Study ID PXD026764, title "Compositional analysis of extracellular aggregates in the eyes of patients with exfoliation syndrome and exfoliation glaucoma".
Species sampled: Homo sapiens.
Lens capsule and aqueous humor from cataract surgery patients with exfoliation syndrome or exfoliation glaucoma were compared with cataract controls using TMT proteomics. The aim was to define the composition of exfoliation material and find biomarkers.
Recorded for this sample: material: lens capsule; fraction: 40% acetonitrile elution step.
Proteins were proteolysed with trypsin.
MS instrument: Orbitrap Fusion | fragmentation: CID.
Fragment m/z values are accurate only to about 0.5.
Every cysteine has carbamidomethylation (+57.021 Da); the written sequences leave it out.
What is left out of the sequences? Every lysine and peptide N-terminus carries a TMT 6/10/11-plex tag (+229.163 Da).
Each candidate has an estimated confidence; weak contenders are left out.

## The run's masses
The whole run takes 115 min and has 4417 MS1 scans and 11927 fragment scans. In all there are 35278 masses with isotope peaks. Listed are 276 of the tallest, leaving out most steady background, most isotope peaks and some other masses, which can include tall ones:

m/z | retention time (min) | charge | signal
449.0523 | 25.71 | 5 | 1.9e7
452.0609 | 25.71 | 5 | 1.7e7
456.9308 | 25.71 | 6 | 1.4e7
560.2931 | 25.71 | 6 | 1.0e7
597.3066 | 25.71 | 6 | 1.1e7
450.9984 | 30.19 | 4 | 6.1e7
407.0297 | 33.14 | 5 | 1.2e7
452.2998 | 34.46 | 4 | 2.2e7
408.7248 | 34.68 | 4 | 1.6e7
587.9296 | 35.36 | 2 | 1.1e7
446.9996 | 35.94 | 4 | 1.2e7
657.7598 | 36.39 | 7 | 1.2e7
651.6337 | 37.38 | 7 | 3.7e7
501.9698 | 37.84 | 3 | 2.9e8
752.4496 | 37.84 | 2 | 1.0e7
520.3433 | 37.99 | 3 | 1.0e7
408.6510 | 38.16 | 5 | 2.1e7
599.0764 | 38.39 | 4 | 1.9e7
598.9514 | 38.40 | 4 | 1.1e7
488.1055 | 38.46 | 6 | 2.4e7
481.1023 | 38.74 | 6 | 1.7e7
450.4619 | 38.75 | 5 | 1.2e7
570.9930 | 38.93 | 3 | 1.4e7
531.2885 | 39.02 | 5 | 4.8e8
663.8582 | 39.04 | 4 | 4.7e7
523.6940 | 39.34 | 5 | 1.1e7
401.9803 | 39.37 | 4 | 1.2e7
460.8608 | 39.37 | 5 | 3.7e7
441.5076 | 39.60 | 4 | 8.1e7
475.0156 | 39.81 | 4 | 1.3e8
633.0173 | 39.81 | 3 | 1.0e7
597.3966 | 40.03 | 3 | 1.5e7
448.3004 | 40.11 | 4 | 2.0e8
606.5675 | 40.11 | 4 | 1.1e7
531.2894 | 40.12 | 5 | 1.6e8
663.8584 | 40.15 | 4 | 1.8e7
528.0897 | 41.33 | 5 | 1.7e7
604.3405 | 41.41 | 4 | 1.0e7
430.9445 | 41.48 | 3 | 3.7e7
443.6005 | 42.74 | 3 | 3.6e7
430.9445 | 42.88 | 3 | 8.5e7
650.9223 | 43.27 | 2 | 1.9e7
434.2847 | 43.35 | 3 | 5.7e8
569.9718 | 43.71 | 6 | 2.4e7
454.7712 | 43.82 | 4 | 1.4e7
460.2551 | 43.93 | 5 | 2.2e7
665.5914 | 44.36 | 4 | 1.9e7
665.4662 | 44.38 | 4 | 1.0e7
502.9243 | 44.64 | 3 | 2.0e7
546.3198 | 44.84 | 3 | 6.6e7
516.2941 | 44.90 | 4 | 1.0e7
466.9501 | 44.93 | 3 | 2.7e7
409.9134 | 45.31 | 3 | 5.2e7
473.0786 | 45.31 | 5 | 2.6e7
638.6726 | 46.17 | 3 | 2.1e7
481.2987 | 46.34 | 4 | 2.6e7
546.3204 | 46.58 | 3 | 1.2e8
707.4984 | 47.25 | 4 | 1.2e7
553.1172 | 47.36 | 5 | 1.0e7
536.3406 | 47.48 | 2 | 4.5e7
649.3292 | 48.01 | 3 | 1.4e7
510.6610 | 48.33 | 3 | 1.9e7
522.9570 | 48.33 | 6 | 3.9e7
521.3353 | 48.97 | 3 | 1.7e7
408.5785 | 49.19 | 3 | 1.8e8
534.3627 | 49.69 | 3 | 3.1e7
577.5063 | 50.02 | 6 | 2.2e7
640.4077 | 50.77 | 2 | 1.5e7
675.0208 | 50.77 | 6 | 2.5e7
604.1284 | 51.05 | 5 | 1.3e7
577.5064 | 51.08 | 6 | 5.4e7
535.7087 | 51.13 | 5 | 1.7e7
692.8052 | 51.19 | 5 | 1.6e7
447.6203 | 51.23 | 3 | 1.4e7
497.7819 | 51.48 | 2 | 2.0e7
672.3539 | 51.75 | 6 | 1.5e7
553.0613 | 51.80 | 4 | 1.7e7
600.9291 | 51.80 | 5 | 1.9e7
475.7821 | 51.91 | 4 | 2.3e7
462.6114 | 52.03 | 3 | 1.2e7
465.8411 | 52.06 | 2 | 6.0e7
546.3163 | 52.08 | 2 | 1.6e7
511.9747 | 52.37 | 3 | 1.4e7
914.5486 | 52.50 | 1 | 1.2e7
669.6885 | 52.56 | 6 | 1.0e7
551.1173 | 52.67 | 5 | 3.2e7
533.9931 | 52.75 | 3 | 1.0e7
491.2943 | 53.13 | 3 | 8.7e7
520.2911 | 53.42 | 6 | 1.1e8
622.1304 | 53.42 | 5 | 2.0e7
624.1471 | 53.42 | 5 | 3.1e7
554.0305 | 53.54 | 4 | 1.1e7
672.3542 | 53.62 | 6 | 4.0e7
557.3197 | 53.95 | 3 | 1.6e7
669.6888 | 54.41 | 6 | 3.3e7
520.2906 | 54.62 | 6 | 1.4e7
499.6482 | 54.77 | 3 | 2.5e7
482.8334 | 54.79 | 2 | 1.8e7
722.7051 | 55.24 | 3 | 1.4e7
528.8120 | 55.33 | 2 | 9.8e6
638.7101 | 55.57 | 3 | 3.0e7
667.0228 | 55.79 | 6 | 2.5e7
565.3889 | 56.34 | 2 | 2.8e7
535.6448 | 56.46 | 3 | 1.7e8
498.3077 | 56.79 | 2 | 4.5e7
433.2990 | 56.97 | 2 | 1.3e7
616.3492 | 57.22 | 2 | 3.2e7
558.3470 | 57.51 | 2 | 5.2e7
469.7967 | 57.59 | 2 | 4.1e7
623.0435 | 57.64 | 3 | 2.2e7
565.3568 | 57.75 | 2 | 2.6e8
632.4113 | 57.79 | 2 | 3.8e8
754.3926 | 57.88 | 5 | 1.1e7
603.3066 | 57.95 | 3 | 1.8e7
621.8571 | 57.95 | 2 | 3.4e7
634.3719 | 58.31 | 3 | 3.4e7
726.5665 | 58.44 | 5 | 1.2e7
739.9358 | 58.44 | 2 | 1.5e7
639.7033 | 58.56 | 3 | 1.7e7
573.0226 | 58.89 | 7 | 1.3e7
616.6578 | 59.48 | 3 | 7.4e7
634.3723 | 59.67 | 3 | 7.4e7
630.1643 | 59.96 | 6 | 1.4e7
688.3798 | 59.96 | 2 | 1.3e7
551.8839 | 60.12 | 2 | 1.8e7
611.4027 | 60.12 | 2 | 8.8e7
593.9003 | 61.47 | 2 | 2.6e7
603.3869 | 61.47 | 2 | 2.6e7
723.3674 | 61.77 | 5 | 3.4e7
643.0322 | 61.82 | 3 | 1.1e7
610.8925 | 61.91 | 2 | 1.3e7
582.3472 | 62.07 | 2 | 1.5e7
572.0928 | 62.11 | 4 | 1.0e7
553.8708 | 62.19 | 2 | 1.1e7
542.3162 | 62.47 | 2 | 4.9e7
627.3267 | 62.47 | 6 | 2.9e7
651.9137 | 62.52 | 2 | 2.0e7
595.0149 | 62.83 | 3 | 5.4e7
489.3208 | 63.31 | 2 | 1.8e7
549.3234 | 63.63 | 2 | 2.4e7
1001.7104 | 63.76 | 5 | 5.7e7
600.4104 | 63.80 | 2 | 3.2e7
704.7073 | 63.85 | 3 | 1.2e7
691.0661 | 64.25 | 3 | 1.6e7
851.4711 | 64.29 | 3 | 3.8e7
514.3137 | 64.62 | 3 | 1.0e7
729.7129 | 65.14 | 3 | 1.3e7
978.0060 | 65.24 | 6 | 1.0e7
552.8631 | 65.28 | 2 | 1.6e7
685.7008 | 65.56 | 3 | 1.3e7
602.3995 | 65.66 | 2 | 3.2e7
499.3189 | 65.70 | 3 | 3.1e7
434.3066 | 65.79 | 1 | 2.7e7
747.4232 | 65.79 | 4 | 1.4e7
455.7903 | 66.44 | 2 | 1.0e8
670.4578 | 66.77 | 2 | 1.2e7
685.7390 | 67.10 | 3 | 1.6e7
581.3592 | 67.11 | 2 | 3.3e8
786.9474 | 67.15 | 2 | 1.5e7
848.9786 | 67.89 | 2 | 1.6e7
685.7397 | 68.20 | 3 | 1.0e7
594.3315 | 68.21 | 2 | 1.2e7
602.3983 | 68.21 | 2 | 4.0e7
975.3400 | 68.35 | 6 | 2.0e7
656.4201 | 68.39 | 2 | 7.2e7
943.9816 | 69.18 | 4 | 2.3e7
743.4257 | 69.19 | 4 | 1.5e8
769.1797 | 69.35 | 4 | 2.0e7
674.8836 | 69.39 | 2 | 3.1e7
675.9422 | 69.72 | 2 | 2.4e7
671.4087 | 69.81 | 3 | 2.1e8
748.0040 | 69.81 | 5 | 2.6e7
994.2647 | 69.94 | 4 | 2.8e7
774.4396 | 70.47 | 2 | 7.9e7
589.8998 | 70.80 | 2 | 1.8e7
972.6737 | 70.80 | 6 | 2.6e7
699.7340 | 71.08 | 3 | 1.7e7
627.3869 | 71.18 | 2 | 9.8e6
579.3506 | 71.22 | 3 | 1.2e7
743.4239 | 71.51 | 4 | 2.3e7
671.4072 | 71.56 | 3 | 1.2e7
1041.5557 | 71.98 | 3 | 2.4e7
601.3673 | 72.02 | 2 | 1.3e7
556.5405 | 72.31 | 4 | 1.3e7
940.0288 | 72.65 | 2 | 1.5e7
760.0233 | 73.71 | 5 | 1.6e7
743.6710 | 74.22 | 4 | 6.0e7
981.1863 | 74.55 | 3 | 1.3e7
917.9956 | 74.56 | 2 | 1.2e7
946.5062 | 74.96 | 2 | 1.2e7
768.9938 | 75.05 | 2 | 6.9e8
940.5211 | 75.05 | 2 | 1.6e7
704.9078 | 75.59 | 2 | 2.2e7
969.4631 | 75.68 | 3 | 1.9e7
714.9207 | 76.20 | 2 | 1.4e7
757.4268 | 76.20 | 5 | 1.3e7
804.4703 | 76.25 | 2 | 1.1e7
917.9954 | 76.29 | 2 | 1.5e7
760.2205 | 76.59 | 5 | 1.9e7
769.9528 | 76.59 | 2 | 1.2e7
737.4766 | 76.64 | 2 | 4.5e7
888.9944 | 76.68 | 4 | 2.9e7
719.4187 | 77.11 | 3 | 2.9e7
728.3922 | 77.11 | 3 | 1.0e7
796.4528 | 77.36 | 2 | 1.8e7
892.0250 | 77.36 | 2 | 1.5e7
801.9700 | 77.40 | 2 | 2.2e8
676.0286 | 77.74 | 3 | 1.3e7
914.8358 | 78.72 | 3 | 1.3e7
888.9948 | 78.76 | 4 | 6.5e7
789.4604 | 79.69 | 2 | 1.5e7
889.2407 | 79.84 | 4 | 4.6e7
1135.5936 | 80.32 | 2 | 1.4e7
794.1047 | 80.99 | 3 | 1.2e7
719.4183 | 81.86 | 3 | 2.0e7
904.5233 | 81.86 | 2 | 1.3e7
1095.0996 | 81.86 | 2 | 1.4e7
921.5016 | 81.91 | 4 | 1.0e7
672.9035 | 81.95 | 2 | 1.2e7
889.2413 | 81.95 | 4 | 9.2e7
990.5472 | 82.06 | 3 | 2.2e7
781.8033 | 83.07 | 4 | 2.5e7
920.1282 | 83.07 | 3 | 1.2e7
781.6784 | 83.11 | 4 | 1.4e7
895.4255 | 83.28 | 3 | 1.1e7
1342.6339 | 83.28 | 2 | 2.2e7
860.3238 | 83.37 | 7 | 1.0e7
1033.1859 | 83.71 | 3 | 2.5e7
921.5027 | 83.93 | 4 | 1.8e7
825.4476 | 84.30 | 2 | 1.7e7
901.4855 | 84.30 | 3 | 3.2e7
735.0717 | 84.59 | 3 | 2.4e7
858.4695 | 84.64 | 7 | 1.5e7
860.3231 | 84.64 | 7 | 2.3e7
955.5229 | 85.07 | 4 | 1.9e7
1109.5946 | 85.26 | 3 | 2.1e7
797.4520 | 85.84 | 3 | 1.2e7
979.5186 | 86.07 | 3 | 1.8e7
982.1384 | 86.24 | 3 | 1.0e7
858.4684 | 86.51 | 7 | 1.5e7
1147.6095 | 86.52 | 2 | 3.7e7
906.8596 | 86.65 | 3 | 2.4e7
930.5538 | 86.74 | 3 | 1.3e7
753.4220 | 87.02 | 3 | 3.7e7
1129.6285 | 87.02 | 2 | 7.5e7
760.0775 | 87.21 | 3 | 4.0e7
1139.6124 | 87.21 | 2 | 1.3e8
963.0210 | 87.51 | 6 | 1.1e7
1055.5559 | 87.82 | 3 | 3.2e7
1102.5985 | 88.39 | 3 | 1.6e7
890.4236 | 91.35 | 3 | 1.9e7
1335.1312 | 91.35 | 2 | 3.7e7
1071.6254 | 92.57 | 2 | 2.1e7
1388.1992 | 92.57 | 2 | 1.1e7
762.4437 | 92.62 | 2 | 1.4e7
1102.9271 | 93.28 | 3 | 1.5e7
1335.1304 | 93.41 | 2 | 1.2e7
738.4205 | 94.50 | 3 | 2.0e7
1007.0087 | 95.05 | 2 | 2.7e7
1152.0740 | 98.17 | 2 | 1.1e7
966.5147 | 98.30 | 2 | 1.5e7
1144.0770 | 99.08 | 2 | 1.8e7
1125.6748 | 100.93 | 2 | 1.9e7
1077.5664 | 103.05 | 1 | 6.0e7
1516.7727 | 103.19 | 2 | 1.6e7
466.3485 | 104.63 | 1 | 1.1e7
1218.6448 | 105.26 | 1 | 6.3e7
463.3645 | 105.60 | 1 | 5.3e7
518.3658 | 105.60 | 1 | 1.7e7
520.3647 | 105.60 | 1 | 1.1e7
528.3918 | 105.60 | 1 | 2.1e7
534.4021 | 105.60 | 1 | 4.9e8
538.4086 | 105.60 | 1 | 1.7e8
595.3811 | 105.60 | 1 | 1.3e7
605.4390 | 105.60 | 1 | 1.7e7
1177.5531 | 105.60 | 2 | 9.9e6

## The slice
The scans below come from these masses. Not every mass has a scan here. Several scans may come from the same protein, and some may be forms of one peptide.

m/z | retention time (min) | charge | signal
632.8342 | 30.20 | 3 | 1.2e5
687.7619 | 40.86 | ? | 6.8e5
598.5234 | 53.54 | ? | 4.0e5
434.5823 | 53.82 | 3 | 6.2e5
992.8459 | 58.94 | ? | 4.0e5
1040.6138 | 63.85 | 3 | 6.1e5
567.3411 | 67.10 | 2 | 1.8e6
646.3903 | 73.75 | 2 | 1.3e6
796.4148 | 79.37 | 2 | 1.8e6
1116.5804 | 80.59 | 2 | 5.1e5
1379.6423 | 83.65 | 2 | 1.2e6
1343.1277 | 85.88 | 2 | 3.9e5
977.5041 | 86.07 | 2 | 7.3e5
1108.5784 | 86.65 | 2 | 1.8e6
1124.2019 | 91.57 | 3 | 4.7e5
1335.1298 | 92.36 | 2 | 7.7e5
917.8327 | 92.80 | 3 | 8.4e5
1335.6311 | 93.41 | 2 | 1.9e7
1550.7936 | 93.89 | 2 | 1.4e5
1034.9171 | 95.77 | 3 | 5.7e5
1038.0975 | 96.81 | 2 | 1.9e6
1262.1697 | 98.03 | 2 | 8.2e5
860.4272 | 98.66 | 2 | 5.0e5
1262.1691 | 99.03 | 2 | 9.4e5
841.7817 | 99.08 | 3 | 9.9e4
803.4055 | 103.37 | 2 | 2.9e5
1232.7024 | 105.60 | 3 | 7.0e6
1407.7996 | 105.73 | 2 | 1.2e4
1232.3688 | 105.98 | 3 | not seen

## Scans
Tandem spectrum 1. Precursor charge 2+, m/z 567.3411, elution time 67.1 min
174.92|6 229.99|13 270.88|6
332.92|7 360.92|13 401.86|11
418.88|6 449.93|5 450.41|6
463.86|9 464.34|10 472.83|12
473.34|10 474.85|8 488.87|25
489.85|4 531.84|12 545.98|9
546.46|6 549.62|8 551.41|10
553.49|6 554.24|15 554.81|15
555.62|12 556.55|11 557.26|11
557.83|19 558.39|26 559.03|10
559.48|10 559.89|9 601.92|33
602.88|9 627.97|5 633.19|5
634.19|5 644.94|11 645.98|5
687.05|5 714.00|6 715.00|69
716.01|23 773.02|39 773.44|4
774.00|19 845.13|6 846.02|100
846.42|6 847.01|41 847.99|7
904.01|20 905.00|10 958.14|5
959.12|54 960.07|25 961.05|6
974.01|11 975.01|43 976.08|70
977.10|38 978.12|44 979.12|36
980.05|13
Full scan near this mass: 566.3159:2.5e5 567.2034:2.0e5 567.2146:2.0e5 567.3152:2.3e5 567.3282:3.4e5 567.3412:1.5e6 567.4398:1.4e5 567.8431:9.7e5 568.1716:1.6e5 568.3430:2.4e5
Suggested sequence: MQILMIR
Probability: 90%
Protein: Vascular endothelial growth factor B (VEGFB, P49765)
Ions assigned:
- 174.92: y1
- 270.88: y2-NH3
- 332.92: a1
- 360.92: b1
- 401.86: y3-NH3
- 418.88: y3
- 488.87: b2
- 489.85: b2 isotope
- 531.84: y4
- 601.92: b3
- 602.88: b3 isotope
- 627.97: y5-NH3
- 644.94: y5
- 645.98: y5 isotope
- 687.05: a4
- 715.00: b4
- 716.01: b4 isotope
- 773.02: y6
- 846.02: b5
- 959.12: b6
- 960.07: b6 isotope

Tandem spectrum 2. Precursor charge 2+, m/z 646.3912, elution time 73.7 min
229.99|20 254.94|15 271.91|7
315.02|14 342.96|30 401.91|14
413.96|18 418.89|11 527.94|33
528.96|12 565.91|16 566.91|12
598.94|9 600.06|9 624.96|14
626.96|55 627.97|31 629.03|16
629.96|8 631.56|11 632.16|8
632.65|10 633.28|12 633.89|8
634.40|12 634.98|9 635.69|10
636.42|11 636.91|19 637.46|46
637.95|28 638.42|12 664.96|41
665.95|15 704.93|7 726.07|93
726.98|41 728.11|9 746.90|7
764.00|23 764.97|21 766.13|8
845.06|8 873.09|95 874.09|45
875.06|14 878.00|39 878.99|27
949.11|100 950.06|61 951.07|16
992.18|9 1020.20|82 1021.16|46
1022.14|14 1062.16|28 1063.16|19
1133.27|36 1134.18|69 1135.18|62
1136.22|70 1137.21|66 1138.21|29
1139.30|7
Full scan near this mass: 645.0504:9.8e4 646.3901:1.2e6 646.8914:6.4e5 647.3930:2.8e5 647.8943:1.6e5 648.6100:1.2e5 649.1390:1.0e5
Suggested sequence: LANVVFFPR
Probability: 98%
Protein: Platelet-derived growth factor D (PDGFD, Q9GZP0)
Ions assigned:
- 271.91: y2
- 315.02: a1
- 342.96: b1
- 401.91: y3-NH3
- 413.96: b2
- 418.89: y3
- 527.94: b3
- 528.96: b3 isotope
- 565.91: y4
- 626.96: b4
- 636.91: precursor-H2O²⁺
- 664.96: y5
- 665.95: y5 isotope
- 726.07: b5
- 726.98: b5 isotope
- 764.00: y6
- 845.06: a6
- 873.09: b6
- 874.09: b6 isotope
- 878.00: y7
- 878.99: y7 isotope
- 949.11: y8
- 950.06: y8 isotope
- 1020.20: b7
- 1021.16: b7 isotope

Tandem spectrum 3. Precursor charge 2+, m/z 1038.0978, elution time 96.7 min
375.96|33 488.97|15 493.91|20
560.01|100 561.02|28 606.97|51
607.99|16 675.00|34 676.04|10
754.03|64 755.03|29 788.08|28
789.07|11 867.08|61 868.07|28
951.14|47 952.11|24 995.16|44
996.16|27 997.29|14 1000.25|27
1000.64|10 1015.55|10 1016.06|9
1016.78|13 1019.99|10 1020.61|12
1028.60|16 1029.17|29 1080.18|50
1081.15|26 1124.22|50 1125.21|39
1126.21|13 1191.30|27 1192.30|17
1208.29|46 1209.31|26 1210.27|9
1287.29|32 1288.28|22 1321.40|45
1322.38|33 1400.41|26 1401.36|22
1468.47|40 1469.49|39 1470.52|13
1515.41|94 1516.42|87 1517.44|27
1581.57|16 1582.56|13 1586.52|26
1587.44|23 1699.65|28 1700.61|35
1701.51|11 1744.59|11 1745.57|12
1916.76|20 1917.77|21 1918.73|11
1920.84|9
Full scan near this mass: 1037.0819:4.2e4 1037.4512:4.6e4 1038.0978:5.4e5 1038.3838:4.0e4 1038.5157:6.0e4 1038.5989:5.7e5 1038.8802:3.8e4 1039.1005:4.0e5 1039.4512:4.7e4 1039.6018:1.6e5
Suggested sequence: TYLFLQEYLDAIK
Probability: 99%
Protein: Serpin B3 (SERPINB3, P29508)
Ions assigned:
- 375.96: y1
- 488.97: y2
- 493.91: b2
- 560.01: y3
- 561.02: y3 isotope
- 606.97: b3
- 607.99: b3 isotope
- 675.00: y4
- 676.04: y4 isotope
- 754.03: b4
- 755.03: b4 isotope
- 788.08: y5
- 789.07: y5 isotope
- 867.08: b5
- 868.07: b5 isotope
- 951.14: y6
- 952.11: y6 isotope
- 995.16: b6
- 996.16: b6 isotope
- 1028.60: precursor-H2O²⁺
- 1080.18: y7
- 1081.15: y7 isotope
- 1124.22: b7
- 1125.21: b7 isotope
- 1191.30: y8-NH3
- 1192.30: y8-NH3 isotope
- 1208.29: y8
- 1209.31: y8 isotope
- 1287.29: b8
- 1288.28: b8 isotope
- 1321.40: y9
- 1322.38: y9 isotope
- 1400.41: b9
- 1401.36: b9 isotope
- 1468.47: y10
- 1469.49: y10 isotope
- 1515.41: b10
- 1516.42: b10 isotope
- 1581.57: y11
- 1582.56: y11 isotope
- 1586.52: b11
- 1587.44: b11 isotope
- 1699.65: b12
- 1700.61: b12 isotope
- 1744.59: y12
- 1745.57: y12 isotope

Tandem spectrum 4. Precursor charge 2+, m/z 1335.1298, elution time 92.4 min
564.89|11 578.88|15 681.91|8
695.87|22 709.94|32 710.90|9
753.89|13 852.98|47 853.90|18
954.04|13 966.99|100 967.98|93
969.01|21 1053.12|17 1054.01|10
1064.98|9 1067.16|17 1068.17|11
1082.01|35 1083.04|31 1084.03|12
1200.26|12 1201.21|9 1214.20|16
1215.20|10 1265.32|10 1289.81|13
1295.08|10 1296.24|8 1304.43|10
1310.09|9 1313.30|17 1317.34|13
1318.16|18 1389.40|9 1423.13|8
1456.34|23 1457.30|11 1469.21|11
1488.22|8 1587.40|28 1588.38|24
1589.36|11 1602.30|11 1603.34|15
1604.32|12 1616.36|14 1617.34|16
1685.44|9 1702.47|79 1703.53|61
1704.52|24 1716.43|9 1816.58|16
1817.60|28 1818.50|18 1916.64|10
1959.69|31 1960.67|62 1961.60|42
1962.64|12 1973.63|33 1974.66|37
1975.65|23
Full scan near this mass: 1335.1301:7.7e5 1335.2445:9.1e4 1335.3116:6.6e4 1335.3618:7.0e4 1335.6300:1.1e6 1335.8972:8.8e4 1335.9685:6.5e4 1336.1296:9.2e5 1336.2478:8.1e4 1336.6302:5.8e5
Suggested sequence: FTTMPFLFCNVNDVCNFASR
Probability: 99%
Protein: Collagen alpha-3(IV) chain (COL4A3, Q01955)
Ions assigned:
- 578.88: b3
- 681.91: a4
- 709.94: b4
- 710.90: b4 isotope
- 753.89: y6
- 852.98: y7
- 853.90: y7 isotope
- 954.04: b6
- 1067.16: b7
- 1068.17: b7 isotope
- 1082.01: y9
- 1214.20: b8
- 1215.20: b8 isotope
- 1295.08: y11
- 1296.24: y11 isotope
- 1488.22: b10
- 1587.40: b11
- 1588.38: b11 isotope
- 1602.30: y13
- 1816.58: b13
- 1959.69: y16

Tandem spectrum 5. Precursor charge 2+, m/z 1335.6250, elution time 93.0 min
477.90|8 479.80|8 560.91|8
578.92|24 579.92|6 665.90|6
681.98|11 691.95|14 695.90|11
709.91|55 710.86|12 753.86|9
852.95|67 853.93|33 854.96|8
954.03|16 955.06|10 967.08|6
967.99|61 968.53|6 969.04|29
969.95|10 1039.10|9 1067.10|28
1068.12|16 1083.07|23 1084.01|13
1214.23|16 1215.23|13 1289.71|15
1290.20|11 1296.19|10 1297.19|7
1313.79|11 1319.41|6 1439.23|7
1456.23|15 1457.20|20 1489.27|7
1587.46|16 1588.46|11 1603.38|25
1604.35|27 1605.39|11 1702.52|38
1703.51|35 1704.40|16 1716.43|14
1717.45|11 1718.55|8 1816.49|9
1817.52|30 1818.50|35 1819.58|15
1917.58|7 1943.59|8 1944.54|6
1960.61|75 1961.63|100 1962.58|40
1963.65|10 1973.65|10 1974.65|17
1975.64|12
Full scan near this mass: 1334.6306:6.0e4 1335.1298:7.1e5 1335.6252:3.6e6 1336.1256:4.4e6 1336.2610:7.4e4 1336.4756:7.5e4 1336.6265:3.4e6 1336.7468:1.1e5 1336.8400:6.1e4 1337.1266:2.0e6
Compared with scan 4, this peptide measures about 0.99 Da heavier. Shared peaks include that scan's b3, b4, b6, b7, b8, b11, y6 and y7.
Suggested sequence: FTTMPFLFCNVN[Deamidated]DVCNFASR
Probability: 85%
Next best: FTTMPFLFCN[Deamidated]VNDVCNFASR 5%
Protein: Collagen alpha-3(IV) chain (COL4A3, Q01955)
Ions assigned (best match):
- 477.90: b2
- 479.80: y4
- 560.91: b3-H2O
- 578.92: b3
- 579.92: b3 isotope
- 681.98: a4
- 691.95: b4-H2O
- 709.91: b4
- 710.86: b4 isotope
- 753.86: y6
- 852.95: y7
- 853.93: y7 isotope
- 954.03: b6
- 955.06: b6 isotope
- 967.99: y8
- 1039.10: a7
- 1067.10: b7
- 1068.12: b7 isotope
- 1083.07: y9
- 1084.01: y9 isotope
- 1214.23: b8
- 1215.23: b8 isotope
- 1296.19: y11
- 1297.19: y11 isotope
- 1439.23: y12-NH3
- 1456.23: y12
- 1587.46: b11
- 1588.46: b11 isotope
- 1603.38: y13
- 1604.35: y13 isotope
- 1702.52: b12
- 1703.51: b12 isotope
- 1716.43: y14
- 1717.45: y14 isotope
- 1817.52: b13
- 1818.50: b13 isotope
- 1943.59: y16-NH3
- 1944.54: y16-NH3 isotope
- 1960.61: y16
- 1961.63: y16 isotope

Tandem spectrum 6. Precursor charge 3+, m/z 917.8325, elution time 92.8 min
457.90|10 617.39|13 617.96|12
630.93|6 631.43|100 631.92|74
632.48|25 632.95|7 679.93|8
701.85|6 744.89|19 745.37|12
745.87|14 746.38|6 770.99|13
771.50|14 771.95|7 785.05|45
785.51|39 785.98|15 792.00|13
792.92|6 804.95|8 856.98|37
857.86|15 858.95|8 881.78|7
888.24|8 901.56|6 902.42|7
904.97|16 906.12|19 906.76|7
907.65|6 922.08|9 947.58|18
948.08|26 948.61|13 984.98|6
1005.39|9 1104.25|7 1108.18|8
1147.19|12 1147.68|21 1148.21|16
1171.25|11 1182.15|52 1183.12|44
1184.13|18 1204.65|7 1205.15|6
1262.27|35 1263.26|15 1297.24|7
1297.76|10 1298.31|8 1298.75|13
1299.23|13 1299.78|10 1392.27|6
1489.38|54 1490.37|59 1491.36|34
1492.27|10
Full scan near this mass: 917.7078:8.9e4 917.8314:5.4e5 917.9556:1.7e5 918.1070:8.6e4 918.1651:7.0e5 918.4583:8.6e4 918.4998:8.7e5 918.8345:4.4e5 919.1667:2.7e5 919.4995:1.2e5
Suggested sequence: LDGNYLKPPIPLDLMMCFR
Probability: 90%
Protein: Prolargin (PRELP, P51888)
Ions assigned:
- 457.90: b2
- 631.43: b7²⁺
- 679.93: b8²⁺
- 744.89: y12²⁺
- 785.05: b10²⁺
- 792.00: b5
- 792.92: b5 isotope
- 856.98: y6
- 857.86: y6 isotope
- 888.24: b6-NH3
- 948.08: b13²⁺
- 1147.68: y17²⁺
- 1182.15: y9
- 1183.12: y9 isotope
- 1204.65: y18²⁺
- 1262.27: b7
- 1263.26: b7 isotope
- 1392.27: y11
- 1489.38: y12
- 1490.37: y12 isotope

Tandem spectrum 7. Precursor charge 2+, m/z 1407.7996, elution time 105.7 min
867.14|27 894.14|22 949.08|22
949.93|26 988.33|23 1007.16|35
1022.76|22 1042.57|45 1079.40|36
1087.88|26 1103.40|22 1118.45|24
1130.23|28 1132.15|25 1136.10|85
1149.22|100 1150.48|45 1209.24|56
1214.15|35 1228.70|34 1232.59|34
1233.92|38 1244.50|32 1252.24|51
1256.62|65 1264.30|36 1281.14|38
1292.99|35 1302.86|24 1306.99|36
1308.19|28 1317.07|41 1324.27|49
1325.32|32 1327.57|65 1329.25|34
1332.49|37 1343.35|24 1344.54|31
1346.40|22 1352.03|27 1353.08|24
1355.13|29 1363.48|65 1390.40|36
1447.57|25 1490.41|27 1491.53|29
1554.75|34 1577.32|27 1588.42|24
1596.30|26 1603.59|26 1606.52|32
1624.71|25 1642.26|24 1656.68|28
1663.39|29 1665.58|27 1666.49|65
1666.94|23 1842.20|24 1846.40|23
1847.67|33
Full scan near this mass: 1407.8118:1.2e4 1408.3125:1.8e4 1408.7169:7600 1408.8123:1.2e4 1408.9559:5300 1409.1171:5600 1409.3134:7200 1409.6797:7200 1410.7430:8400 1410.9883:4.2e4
Suggested sequence: none found

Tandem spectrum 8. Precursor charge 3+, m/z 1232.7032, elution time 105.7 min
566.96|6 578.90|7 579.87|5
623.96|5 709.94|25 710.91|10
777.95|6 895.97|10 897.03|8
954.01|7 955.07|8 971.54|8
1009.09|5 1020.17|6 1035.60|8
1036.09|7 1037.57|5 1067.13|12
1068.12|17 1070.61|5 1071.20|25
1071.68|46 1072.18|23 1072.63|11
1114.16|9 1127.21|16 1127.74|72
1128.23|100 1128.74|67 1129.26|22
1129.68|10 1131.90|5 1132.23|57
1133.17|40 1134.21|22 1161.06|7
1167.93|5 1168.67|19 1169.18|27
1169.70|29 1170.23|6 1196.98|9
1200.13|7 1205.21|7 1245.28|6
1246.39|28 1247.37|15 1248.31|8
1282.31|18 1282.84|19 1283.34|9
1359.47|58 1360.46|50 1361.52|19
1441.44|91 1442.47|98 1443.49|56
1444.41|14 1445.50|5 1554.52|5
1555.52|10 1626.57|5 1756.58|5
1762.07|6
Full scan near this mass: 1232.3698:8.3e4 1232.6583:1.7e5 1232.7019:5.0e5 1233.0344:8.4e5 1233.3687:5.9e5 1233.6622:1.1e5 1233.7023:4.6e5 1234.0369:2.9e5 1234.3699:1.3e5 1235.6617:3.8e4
Suggested sequence: LLHALQDLILPEN[Deamidated]QLEALPVLPSGIEFLDVR
Probability: 55%
Next best: LLHALQDLILPENQ[Deamidated]LEALPVLPSGIEFLDVR 15%; LLHALQ[Deamidated]DLILPENQLEALPVLPSGIEFLDVR 5%
Protein: Opticin (OPTC, Q9UBM4), if the peptide is right
Ions assigned (best match):
- 971.54: b15²⁺
- 1020.17: b7
- 1036.09: b16²⁺
- 1071.68: b17²⁺
- 1114.16: y10-H2O
- 1128.23: b18²⁺
- 1132.23: y10
- 1133.17: y10 isotope
- 1169.18: y21²⁺
- 1245.28: y11
- 1246.39: b9
- 1247.37: b9 isotope
- 1282.84: b21²⁺
- 1359.47: b10
- 1360.46: b10 isotope
- 1441.44: y13
- 1442.47: y13 isotope
- 1554.52: y14

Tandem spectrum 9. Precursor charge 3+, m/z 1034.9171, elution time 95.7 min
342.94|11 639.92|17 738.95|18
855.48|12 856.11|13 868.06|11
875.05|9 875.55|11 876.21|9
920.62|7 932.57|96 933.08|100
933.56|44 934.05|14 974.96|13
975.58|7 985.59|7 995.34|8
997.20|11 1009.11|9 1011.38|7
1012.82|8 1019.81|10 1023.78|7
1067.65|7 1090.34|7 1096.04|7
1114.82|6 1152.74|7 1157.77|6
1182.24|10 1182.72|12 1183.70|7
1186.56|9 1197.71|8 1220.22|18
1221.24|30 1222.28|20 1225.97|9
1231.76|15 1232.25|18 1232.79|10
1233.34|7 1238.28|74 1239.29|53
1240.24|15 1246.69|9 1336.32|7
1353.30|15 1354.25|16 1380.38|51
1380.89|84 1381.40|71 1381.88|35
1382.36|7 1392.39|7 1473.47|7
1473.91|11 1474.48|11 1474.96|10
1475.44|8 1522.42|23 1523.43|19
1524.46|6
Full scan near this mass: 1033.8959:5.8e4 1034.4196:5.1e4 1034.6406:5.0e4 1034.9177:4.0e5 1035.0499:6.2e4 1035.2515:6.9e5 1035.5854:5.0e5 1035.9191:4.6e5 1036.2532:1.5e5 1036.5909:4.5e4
Suggested sequence: LPGLVFLYMEKN[Deamidated]QLEEVPSALPR
Probability: 95%
Protein: Prolargin (PRELP, P51888)
Ions assigned:
- 342.94: b1
- 639.92: y6
- 856.11: b6 or y13²⁺
- 868.06: y8
- 875.55: b11²⁺
- 933.08: b12²⁺
- 985.59: y15²⁺
- 997.20: y9
- 1067.65: y16²⁺
- 1114.82: y17-H2O²⁺
- 1182.72: b16²⁺
- 1197.71: y18²⁺
- 1232.25: b17²⁺
- 1238.28: y11
- 1239.29: y11 isotope
- 1246.69: y19²⁺
- 1336.32: y12-NH3
- 1353.30: y12
- 1354.25: y12 isotope
- 1380.89: y22²⁺
- 1392.39: b10

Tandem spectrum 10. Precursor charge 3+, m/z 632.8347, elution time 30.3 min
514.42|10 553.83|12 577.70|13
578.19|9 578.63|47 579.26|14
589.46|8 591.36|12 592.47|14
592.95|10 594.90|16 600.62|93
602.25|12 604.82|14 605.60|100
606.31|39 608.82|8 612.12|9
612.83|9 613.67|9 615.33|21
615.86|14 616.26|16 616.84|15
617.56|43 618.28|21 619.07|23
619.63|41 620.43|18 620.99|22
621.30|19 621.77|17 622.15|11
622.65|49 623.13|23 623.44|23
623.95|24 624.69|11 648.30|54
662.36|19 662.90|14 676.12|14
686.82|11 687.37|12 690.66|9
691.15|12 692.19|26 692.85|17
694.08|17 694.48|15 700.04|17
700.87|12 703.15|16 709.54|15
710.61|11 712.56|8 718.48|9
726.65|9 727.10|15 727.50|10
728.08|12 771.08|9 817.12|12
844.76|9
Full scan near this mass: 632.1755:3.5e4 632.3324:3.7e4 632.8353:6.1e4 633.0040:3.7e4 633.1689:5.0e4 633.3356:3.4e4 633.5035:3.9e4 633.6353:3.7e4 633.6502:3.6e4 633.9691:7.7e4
Suggested sequence: no confident match

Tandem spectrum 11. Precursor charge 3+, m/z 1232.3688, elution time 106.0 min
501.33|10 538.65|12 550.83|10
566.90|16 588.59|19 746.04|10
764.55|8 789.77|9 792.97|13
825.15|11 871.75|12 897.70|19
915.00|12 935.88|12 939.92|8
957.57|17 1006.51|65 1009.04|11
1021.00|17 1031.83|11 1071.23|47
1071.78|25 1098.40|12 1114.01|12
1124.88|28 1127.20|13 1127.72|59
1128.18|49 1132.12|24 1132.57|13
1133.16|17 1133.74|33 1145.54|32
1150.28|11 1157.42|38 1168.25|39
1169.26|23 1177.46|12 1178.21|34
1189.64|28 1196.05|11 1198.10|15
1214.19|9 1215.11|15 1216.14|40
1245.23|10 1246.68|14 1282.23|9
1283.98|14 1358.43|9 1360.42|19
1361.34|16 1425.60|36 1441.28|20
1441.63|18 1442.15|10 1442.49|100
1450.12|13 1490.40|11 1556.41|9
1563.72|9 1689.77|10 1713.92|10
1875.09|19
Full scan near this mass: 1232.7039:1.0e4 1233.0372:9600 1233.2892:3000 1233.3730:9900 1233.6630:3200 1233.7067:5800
Suggested sequence: LLHALQDLILPENQLEALPVLPSGIEFLDVR
Probability: 75%
Protein: Opticin (OPTC, Q9UBM4), if the peptide is right
Ions assigned:
- 566.90: y10²⁺
- 1071.23: b17²⁺
- 1127.72: b18²⁺
- 1132.57: y10
- 1133.74: b8
- 1168.25: y21²⁺
- 1216.14: y22-H2O²⁺
- 1246.68: b9
- 1282.23: b21²⁺
- 1441.63: y13

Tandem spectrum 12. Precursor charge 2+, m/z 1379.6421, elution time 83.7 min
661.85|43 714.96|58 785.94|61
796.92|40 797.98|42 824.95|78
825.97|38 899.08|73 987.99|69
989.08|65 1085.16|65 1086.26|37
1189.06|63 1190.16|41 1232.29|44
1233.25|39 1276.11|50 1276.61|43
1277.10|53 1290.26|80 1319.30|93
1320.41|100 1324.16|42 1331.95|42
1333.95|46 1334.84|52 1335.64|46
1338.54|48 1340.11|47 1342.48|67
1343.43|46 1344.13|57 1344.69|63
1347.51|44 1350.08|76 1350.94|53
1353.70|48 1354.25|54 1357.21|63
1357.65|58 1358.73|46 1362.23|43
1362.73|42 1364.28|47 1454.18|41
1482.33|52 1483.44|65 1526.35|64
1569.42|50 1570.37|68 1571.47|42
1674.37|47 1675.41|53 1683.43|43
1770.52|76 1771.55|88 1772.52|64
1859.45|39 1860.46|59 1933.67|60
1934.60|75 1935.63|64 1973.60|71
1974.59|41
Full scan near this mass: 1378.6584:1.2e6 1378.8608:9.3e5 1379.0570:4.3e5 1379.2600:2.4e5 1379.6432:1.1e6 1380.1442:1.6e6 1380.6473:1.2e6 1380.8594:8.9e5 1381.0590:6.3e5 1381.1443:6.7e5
Suggested sequence: GTCNYYSNSYSFWLASLNPER
Probability: 99%
Protein: Collagen alpha-3(IV) chain (COL4A3, Q01955)
Ions assigned:
- 661.85: b4
- 714.96: y6
- 785.94: y7
- 824.95: b5
- 825.97: b5 isotope
- 899.08: y8
- 987.99: b6
- 1085.16: y9
- 1086.26: y9 isotope
- 1189.06: b8
- 1190.16: b8 isotope
- 1232.29: y10
- 1233.25: y10 isotope
- 1276.11: b9
- 1319.30: y11
- 1482.33: y12
- 1526.35: b11
- 1569.42: y13
- 1683.43: y14
- 1770.52: y15
- 1771.55: y15 isotope
- 1859.45: b13
- 1933.67: y16
- 1934.60: y16 isotope

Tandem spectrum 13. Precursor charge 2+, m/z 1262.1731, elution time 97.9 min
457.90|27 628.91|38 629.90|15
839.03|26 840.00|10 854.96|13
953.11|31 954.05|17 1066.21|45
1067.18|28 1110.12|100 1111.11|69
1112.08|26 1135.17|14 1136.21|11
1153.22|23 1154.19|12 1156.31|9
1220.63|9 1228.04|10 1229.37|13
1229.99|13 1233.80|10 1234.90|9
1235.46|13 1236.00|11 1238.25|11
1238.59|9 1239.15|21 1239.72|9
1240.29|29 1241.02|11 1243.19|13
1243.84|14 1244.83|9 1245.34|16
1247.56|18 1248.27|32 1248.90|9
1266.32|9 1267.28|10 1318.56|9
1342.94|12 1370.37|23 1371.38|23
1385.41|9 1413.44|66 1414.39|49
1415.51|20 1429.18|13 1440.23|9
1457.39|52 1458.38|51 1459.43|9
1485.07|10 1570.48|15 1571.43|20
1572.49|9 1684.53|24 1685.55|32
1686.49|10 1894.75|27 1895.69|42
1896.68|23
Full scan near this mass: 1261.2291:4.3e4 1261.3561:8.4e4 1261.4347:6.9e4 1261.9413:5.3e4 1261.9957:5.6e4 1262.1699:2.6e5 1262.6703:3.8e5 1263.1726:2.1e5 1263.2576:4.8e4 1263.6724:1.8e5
Suggested sequence: LDGNPINLSLFPSAYFCLPR
Probability: 90%
Protein: Opticin (OPTC, Q9UBM4)
Ions assigned:
- 457.90: b2
- 628.91: b4 or y10²⁺
- 839.03: b6
- 840.00: b6 isotope
- 854.96: y6
- 953.11: b7
- 954.05: b7 isotope
- 1066.21: b8
- 1067.18: b8 isotope
- 1110.12: y9
- 1111.11: y9 isotope
- 1135.17: b9-H2O
- 1153.22: b9
- 1154.19: b9 isotope
- 1248.27: b10-H2O
- 1266.32: b10
- 1370.37: y11
- 1371.38: y11 isotope
- 1385.41: a11
- 1413.44: b11
- 1414.39: b11 isotope
- 1457.39: y12
- 1458.38: y12 isotope
- 1570.48: y13
- 1684.53: y14
- 1894.75: y16

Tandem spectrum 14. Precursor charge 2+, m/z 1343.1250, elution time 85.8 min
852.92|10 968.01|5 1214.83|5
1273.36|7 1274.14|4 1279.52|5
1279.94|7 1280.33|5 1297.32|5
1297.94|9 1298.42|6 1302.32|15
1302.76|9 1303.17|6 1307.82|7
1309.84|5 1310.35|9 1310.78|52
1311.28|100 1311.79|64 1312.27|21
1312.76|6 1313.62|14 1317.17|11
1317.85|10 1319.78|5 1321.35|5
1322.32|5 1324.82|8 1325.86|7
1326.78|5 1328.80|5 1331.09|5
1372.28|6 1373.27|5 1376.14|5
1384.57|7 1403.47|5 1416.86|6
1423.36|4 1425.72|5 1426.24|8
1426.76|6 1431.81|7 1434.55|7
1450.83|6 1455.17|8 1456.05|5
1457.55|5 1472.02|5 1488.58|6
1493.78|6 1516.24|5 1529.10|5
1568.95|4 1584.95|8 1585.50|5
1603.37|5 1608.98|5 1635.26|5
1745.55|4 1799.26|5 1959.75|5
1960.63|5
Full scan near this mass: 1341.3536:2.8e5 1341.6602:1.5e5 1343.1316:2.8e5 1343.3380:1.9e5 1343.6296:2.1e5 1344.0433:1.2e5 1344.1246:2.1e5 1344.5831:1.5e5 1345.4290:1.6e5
Suggested sequence: FTTM[Oxidation]PFLFCNVNDVCNFASR
Probability: 90%
Protein: Collagen alpha-3(IV) chain (COL4A3, Q01955)
Ions assigned:
- 1959.75: y16
- 1960.63: y16 isotope

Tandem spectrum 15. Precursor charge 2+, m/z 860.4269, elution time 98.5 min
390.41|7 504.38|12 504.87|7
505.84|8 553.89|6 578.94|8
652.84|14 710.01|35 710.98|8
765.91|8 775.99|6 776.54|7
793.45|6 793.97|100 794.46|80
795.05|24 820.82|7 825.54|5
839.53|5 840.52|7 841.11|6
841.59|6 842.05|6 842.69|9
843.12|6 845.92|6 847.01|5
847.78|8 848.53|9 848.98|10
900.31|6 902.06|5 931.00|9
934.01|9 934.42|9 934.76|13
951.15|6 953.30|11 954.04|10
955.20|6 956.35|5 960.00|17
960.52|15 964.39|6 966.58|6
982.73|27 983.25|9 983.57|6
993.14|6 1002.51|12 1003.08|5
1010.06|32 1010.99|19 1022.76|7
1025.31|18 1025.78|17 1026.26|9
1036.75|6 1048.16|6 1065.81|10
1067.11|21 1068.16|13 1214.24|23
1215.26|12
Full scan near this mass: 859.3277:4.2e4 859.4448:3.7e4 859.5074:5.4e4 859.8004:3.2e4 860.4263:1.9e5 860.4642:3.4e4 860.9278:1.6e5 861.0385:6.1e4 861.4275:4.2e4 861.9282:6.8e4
Suggested sequence: FTTMPFLFCNVN
Probability: 45%
Protein: Collagen alpha-3(IV) chain (COL4A3, Q01955), if the peptide is right
Ions assigned:
- 505.84: y4
- 578.94: b3
- 652.84: y5
- 710.01: b4
- 710.98: b4 isotope
- 765.91: y6
- 954.04: b6
- 955.20: b6 isotope
- 993.14: y8-NH3
- 1010.06: y8
- 1010.99: y8 isotope
- 1067.11: b7
- 1068.16: b7 isotope
- 1214.24: b8
- 1215.26: b8 isotope

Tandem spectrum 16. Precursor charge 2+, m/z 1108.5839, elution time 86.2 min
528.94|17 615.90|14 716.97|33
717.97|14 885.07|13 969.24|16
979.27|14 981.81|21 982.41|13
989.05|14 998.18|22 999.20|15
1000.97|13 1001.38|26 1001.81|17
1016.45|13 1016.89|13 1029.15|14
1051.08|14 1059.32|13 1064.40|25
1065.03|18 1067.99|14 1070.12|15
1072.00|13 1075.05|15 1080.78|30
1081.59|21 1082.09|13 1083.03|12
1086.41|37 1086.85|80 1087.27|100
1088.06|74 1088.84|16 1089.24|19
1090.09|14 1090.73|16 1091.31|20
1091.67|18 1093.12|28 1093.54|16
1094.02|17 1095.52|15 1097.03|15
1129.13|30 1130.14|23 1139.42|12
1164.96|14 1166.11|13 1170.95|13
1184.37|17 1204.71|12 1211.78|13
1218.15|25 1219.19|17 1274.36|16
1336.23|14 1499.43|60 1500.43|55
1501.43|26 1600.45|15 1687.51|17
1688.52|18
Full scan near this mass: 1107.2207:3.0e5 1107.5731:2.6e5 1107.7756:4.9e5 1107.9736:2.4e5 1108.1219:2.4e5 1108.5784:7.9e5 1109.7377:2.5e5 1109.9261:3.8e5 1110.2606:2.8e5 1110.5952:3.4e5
Suggested sequence: no confident match

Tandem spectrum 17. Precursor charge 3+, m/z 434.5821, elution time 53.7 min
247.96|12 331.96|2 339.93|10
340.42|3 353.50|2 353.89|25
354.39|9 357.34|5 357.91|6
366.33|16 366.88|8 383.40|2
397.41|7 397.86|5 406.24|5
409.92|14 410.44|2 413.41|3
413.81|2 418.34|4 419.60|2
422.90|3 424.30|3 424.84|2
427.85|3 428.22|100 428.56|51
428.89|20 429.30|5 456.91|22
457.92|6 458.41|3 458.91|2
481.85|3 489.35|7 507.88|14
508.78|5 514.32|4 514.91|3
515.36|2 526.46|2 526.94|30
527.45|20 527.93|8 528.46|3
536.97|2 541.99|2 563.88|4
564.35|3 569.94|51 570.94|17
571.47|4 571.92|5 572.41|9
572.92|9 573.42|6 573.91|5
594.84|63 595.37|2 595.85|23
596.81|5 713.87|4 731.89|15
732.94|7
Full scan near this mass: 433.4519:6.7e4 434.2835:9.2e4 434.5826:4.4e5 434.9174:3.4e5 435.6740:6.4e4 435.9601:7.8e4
Suggested sequence: QVLHSWFR
Probability: 90%
Protein: Growth/differentiation factor 11 (GDF11, O95390)
Ions assigned:
- 353.89: b4²⁺
- 357.91: b1
- 366.33: y5²⁺
- 428.22: precursor-H2O³⁺
- 428.89: a2
- 456.91: b2
- 457.92: b2 isotope
- 507.88: y3
- 508.78: y3 isotope
- 569.94: b3
- 570.94: b3 isotope
- 594.84: y4
- 731.89: y5
- 732.94: y5 isotope

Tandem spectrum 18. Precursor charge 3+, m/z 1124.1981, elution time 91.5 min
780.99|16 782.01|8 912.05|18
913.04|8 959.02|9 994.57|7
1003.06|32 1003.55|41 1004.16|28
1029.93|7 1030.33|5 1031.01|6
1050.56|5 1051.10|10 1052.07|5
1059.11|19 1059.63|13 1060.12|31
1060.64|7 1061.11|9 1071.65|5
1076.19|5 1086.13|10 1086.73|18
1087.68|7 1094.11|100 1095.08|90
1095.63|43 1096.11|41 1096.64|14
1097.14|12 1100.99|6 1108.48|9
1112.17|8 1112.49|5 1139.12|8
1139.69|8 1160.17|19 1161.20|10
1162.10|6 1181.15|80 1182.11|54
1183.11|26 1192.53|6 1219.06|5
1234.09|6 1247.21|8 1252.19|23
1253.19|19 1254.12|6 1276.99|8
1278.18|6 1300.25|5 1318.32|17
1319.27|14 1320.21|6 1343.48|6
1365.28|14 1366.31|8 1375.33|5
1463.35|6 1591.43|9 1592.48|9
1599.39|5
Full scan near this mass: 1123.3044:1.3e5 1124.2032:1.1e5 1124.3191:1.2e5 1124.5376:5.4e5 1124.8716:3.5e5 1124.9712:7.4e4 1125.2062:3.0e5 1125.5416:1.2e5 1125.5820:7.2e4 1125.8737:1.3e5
Suggested sequence: GFSFIMFTSAGSEGTGQALASPGSCLEEFR
Probability: 90%
Protein: Collagen alpha-3(IV) chain (COL4A3, Q01955)
Ions assigned:
- 780.99: b5
- 782.01: b5 isotope
- 912.05: b6
- 913.04: b6 isotope
- 1003.55: b18²⁺
- 1059.11: b7
- 1060.12: b19²⁺
- 1076.19: y9-H2O
- 1086.13: b20-H2O²⁺
- 1094.11: y9
- 1095.63: b20²⁺
- 1139.12: b21²⁺
- 1160.17: b8
- 1161.20: b8 isotope
- 1181.15: y10
- 1182.11: y10 isotope
- 1247.21: b9
- 1252.19: y11
- 1253.19: y11 isotope
- 1300.25: b10-H2O
- 1318.32: b10
- 1319.27: b10 isotope
- 1365.28: y12
- 1366.31: y12 isotope
- 1375.33: b11
- 1591.43: b13
- 1592.48: b13 isotope

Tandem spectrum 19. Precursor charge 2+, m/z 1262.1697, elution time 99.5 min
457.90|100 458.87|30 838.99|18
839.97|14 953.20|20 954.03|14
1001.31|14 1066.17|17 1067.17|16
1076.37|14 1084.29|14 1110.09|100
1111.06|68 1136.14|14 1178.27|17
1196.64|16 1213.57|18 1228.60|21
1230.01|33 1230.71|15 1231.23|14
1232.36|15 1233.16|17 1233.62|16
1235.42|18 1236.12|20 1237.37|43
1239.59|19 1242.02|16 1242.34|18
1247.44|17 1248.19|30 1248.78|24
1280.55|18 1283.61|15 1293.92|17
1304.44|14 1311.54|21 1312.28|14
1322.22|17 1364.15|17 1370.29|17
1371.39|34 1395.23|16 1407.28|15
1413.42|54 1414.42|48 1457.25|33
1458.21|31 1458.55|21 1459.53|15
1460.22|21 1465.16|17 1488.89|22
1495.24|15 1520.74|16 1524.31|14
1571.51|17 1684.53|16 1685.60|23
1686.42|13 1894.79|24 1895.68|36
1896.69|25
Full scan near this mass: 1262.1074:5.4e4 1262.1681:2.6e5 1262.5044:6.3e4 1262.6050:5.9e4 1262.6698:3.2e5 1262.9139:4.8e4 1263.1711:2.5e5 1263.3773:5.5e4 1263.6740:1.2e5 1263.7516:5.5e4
The same precursor as scan 13, but 2 min later. The peaks in common include scan 13's b7, b8, b11, y9, y11, y12, y14 and y16.
Suggested sequence: LDGNPINLSLFPSAYFCLPR
Probability: 90%
Protein: Opticin (OPTC, Q9UBM4)
Ions assigned:
- 457.90: b2
- 458.87: b2 isotope
- 838.99: b6
- 953.20: b7
- 954.03: b7 isotope
- 1066.17: b8
- 1110.09: y9
- 1111.06: y9 isotope
- 1136.14: b9-NH3
- 1370.29: y11
- 1413.42: b11
- 1414.42: b11 isotope
- 1457.25: y12
- 1458.21: y12 isotope
- 1684.53: y14
- 1894.79: y16

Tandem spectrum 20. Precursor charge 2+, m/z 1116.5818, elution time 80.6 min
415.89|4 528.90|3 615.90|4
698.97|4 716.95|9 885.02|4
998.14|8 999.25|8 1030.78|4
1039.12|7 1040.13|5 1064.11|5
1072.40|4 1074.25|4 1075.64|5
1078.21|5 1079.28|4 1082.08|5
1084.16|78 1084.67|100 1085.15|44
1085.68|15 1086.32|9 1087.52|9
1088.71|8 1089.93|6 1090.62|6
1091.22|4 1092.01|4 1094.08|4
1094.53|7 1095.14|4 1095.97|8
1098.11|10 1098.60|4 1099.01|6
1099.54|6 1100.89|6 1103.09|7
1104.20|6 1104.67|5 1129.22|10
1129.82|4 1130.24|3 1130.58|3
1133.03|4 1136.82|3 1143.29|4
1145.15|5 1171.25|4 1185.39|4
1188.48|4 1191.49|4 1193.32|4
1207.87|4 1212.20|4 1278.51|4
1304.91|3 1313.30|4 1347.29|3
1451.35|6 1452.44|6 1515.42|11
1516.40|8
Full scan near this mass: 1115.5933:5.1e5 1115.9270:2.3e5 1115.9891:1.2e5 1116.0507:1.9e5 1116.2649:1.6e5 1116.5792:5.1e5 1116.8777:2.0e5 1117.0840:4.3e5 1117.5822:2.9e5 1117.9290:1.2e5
Suggested sequence: unassigned

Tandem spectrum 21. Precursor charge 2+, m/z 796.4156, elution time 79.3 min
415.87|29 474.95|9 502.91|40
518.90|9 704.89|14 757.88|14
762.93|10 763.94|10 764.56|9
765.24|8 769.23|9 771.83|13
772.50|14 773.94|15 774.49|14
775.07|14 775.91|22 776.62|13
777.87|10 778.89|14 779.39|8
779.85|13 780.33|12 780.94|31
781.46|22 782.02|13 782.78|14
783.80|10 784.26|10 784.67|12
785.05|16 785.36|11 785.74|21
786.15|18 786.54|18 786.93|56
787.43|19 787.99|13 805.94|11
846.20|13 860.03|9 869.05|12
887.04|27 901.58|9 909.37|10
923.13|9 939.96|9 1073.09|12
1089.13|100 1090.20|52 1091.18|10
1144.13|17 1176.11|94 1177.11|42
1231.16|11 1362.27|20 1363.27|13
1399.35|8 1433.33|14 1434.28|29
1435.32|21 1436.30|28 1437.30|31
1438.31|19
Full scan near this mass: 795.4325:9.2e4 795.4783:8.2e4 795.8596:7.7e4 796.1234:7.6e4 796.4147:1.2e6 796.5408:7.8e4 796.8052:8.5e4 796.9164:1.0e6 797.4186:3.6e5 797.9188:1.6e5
Suggested sequence: WSPWTWASSVR
Probability: 95%
Protein: Semaphorin-3C (SEMA3C, Q99985)
Ions assigned:
- 415.87: b1
- 474.95: a2
- 502.91: b2
- 518.90: y5
- 704.89: y6
- 786.15: b4
- 786.93: precursor-H2O²⁺
- 805.94: y7
- 869.05: b5-H2O
- 887.04: b5
- 1073.09: b6
- 1089.13: y9
- 1090.20: y9 isotope
- 1144.13: b7
- 1176.11: y10
- 1177.11: y10 isotope
- 1231.16: b8
- 1399.35: b10-H2O

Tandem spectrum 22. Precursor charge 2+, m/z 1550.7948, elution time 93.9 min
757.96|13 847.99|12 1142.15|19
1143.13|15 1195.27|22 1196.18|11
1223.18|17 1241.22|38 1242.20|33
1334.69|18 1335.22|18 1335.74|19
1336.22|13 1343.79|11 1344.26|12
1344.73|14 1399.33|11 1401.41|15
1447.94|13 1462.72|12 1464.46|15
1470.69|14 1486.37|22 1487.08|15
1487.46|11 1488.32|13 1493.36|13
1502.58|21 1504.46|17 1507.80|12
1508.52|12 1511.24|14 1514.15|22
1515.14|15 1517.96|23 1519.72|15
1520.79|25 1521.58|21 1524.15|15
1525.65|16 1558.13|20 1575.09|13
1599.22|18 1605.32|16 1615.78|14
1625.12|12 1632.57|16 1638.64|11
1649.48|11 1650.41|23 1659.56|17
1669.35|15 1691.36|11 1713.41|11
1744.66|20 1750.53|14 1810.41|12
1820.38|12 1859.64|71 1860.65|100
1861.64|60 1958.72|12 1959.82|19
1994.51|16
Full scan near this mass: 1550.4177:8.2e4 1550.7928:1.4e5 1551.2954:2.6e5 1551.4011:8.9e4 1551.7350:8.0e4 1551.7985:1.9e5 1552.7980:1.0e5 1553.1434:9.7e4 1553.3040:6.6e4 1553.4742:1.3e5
Suggested sequence: AIPSCPEGTVPLYSGFSFLFVQGNQR
Probability: 80%
Protein: Collagen alpha-3(IV) chain (COL4A3, Q01955), if the peptide is right
Ions assigned:
- 757.96: b5
- 847.99: y7
- 1142.15: b9
- 1143.13: b9 isotope
- 1195.27: y10
- 1196.18: y10 isotope
- 1223.18: b10-H2O
- 1241.22: b10
- 1242.20: b10 isotope
- 1399.33: y12
- 1486.37: y13
- 1632.57: y14-NH3
- 1649.48: y14
- 1744.66: y15-H2O
- 1859.64: y16
- 1860.65: y16 isotope
- 1958.72: y17

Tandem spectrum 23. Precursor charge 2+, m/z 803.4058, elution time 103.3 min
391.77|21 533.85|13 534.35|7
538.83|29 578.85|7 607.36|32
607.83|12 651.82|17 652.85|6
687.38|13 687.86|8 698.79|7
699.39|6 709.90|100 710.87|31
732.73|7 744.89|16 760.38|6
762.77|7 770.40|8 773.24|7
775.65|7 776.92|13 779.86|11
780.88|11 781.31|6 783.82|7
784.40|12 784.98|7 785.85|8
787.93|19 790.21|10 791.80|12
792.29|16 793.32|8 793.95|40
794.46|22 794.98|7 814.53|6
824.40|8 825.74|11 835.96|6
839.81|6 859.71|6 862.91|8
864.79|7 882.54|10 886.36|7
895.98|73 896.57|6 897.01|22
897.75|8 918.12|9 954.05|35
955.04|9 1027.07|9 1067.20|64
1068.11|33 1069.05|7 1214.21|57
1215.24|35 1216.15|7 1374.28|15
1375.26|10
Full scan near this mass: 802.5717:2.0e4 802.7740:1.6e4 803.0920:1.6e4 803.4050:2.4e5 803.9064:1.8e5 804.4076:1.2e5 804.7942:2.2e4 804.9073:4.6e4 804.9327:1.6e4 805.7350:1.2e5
Against scan 4, this peptide measures about 1063.45 Da lighter. The peaks in common include scan 4's b3, b4, b6, b7 and b8. Shifted by that mass: that scan's y13 to 538.83 (y4 here), y16 to 895.98 (y7 here).
Suggested sequence: FTTMPFLFCNV
Probability: 98%
Protein: Collagen alpha-3(IV) chain (COL4A3, Q01955)
Ions assigned:
- 391.77: y3
- 538.83: y4
- 578.85: b3
- 651.82: y5
- 652.85: y5 isotope
- 709.90: b4
- 710.87: b4 isotope
- 793.95: precursor-H2O²⁺
- 895.98: y7
- 954.05: b6
- 955.04: b6 isotope
- 1027.07: y8
- 1067.20: b7
- 1068.11: b7 isotope
- 1214.21: b8
- 1215.24: b8 isotope
- 1374.28: b9
- 1375.26: b9 isotope

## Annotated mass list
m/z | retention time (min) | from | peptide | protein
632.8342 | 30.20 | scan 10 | unassigned | -
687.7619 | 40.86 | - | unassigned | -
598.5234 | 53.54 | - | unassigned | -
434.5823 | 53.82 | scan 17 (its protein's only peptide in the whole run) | QVLHSWFR | GDF11 (rests on one peptide)
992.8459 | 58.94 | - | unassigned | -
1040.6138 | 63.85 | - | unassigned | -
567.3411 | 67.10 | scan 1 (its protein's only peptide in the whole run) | MQILMIR | VEGFB (rests on one peptide)
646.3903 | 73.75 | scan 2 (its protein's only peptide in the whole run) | LANVVFFPR | PDGFD (rests on one peptide)
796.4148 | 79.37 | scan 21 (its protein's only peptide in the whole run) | WSPWTWASSVR | SEMA3C (rests on one peptide)
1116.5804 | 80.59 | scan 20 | unassigned | -
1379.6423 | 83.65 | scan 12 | GTCNYYSNSYSFWLASLNPER | COL4A3
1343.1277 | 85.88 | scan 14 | FTTM[Oxidation]PFLFCNVNDVCNFASR | COL4A3
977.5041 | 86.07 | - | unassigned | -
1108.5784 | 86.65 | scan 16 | unassigned | -
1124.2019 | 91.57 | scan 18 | GFSFIMFTSAGSEGTGQALASPGSCLEEFR | COL4A3
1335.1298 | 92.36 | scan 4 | FTTMPFLFCNVNDVCNFASR | COL4A3
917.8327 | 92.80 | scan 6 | LDGNYLKPPIPLDLMMCFR | PRELP
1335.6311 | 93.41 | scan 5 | FTTMPFLFCNVN[Deamidated]DVCNFASR (site uncertain) | COL4A3
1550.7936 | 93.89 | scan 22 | AIPSCPEGTVPLYSGFSFLFVQGNQR (uncertain) | COL4A3, if the peptide is right
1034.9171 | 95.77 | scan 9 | LPGLVFLYMEKN[Deamidated]QLEEVPSALPR | PRELP
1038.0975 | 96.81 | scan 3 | TYLFLQEYLDAIK | SERPINB3
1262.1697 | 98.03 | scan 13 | LDGNPINLSLFPSAYFCLPR | OPTC
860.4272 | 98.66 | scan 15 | FTTMPFLFCNVN (only a guess) | COL4A3, if the peptide is right
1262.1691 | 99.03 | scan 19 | LDGNPINLSLFPSAYFCLPR | OPTC
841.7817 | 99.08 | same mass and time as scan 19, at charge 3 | LDGNPINLSLFPSAYFCLPR | OPTC
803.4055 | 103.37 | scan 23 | FTTMPFLFCNV | COL4A3
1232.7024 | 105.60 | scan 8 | LLHALQDLILPEN[Deamidated]QLEALPVLPSGIEFLDVR (uncertain) | OPTC, if the peptide is right
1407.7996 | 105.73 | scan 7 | unassigned | -
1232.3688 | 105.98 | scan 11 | LLHALQDLILPENQLEALPVLPSGIEFLDVR (uncertain) | OPTC, if the peptide is right

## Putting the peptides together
- Scans 4, 5, 12, 14, 18 and 23: 4 peptides of Collagen alpha-3(IV) chain (COL4A3, Q01955). These scans cover residues 1497-1516, 1580-1609 and 1620-1640 of its 1670 residues. Scans 15 and 22 may belong here too.
- Scans 6 and 9: 2 peptides of Prolargin (PRELP, P51888). These scans cover residues 149-171 and 357-375 of its 382 residues.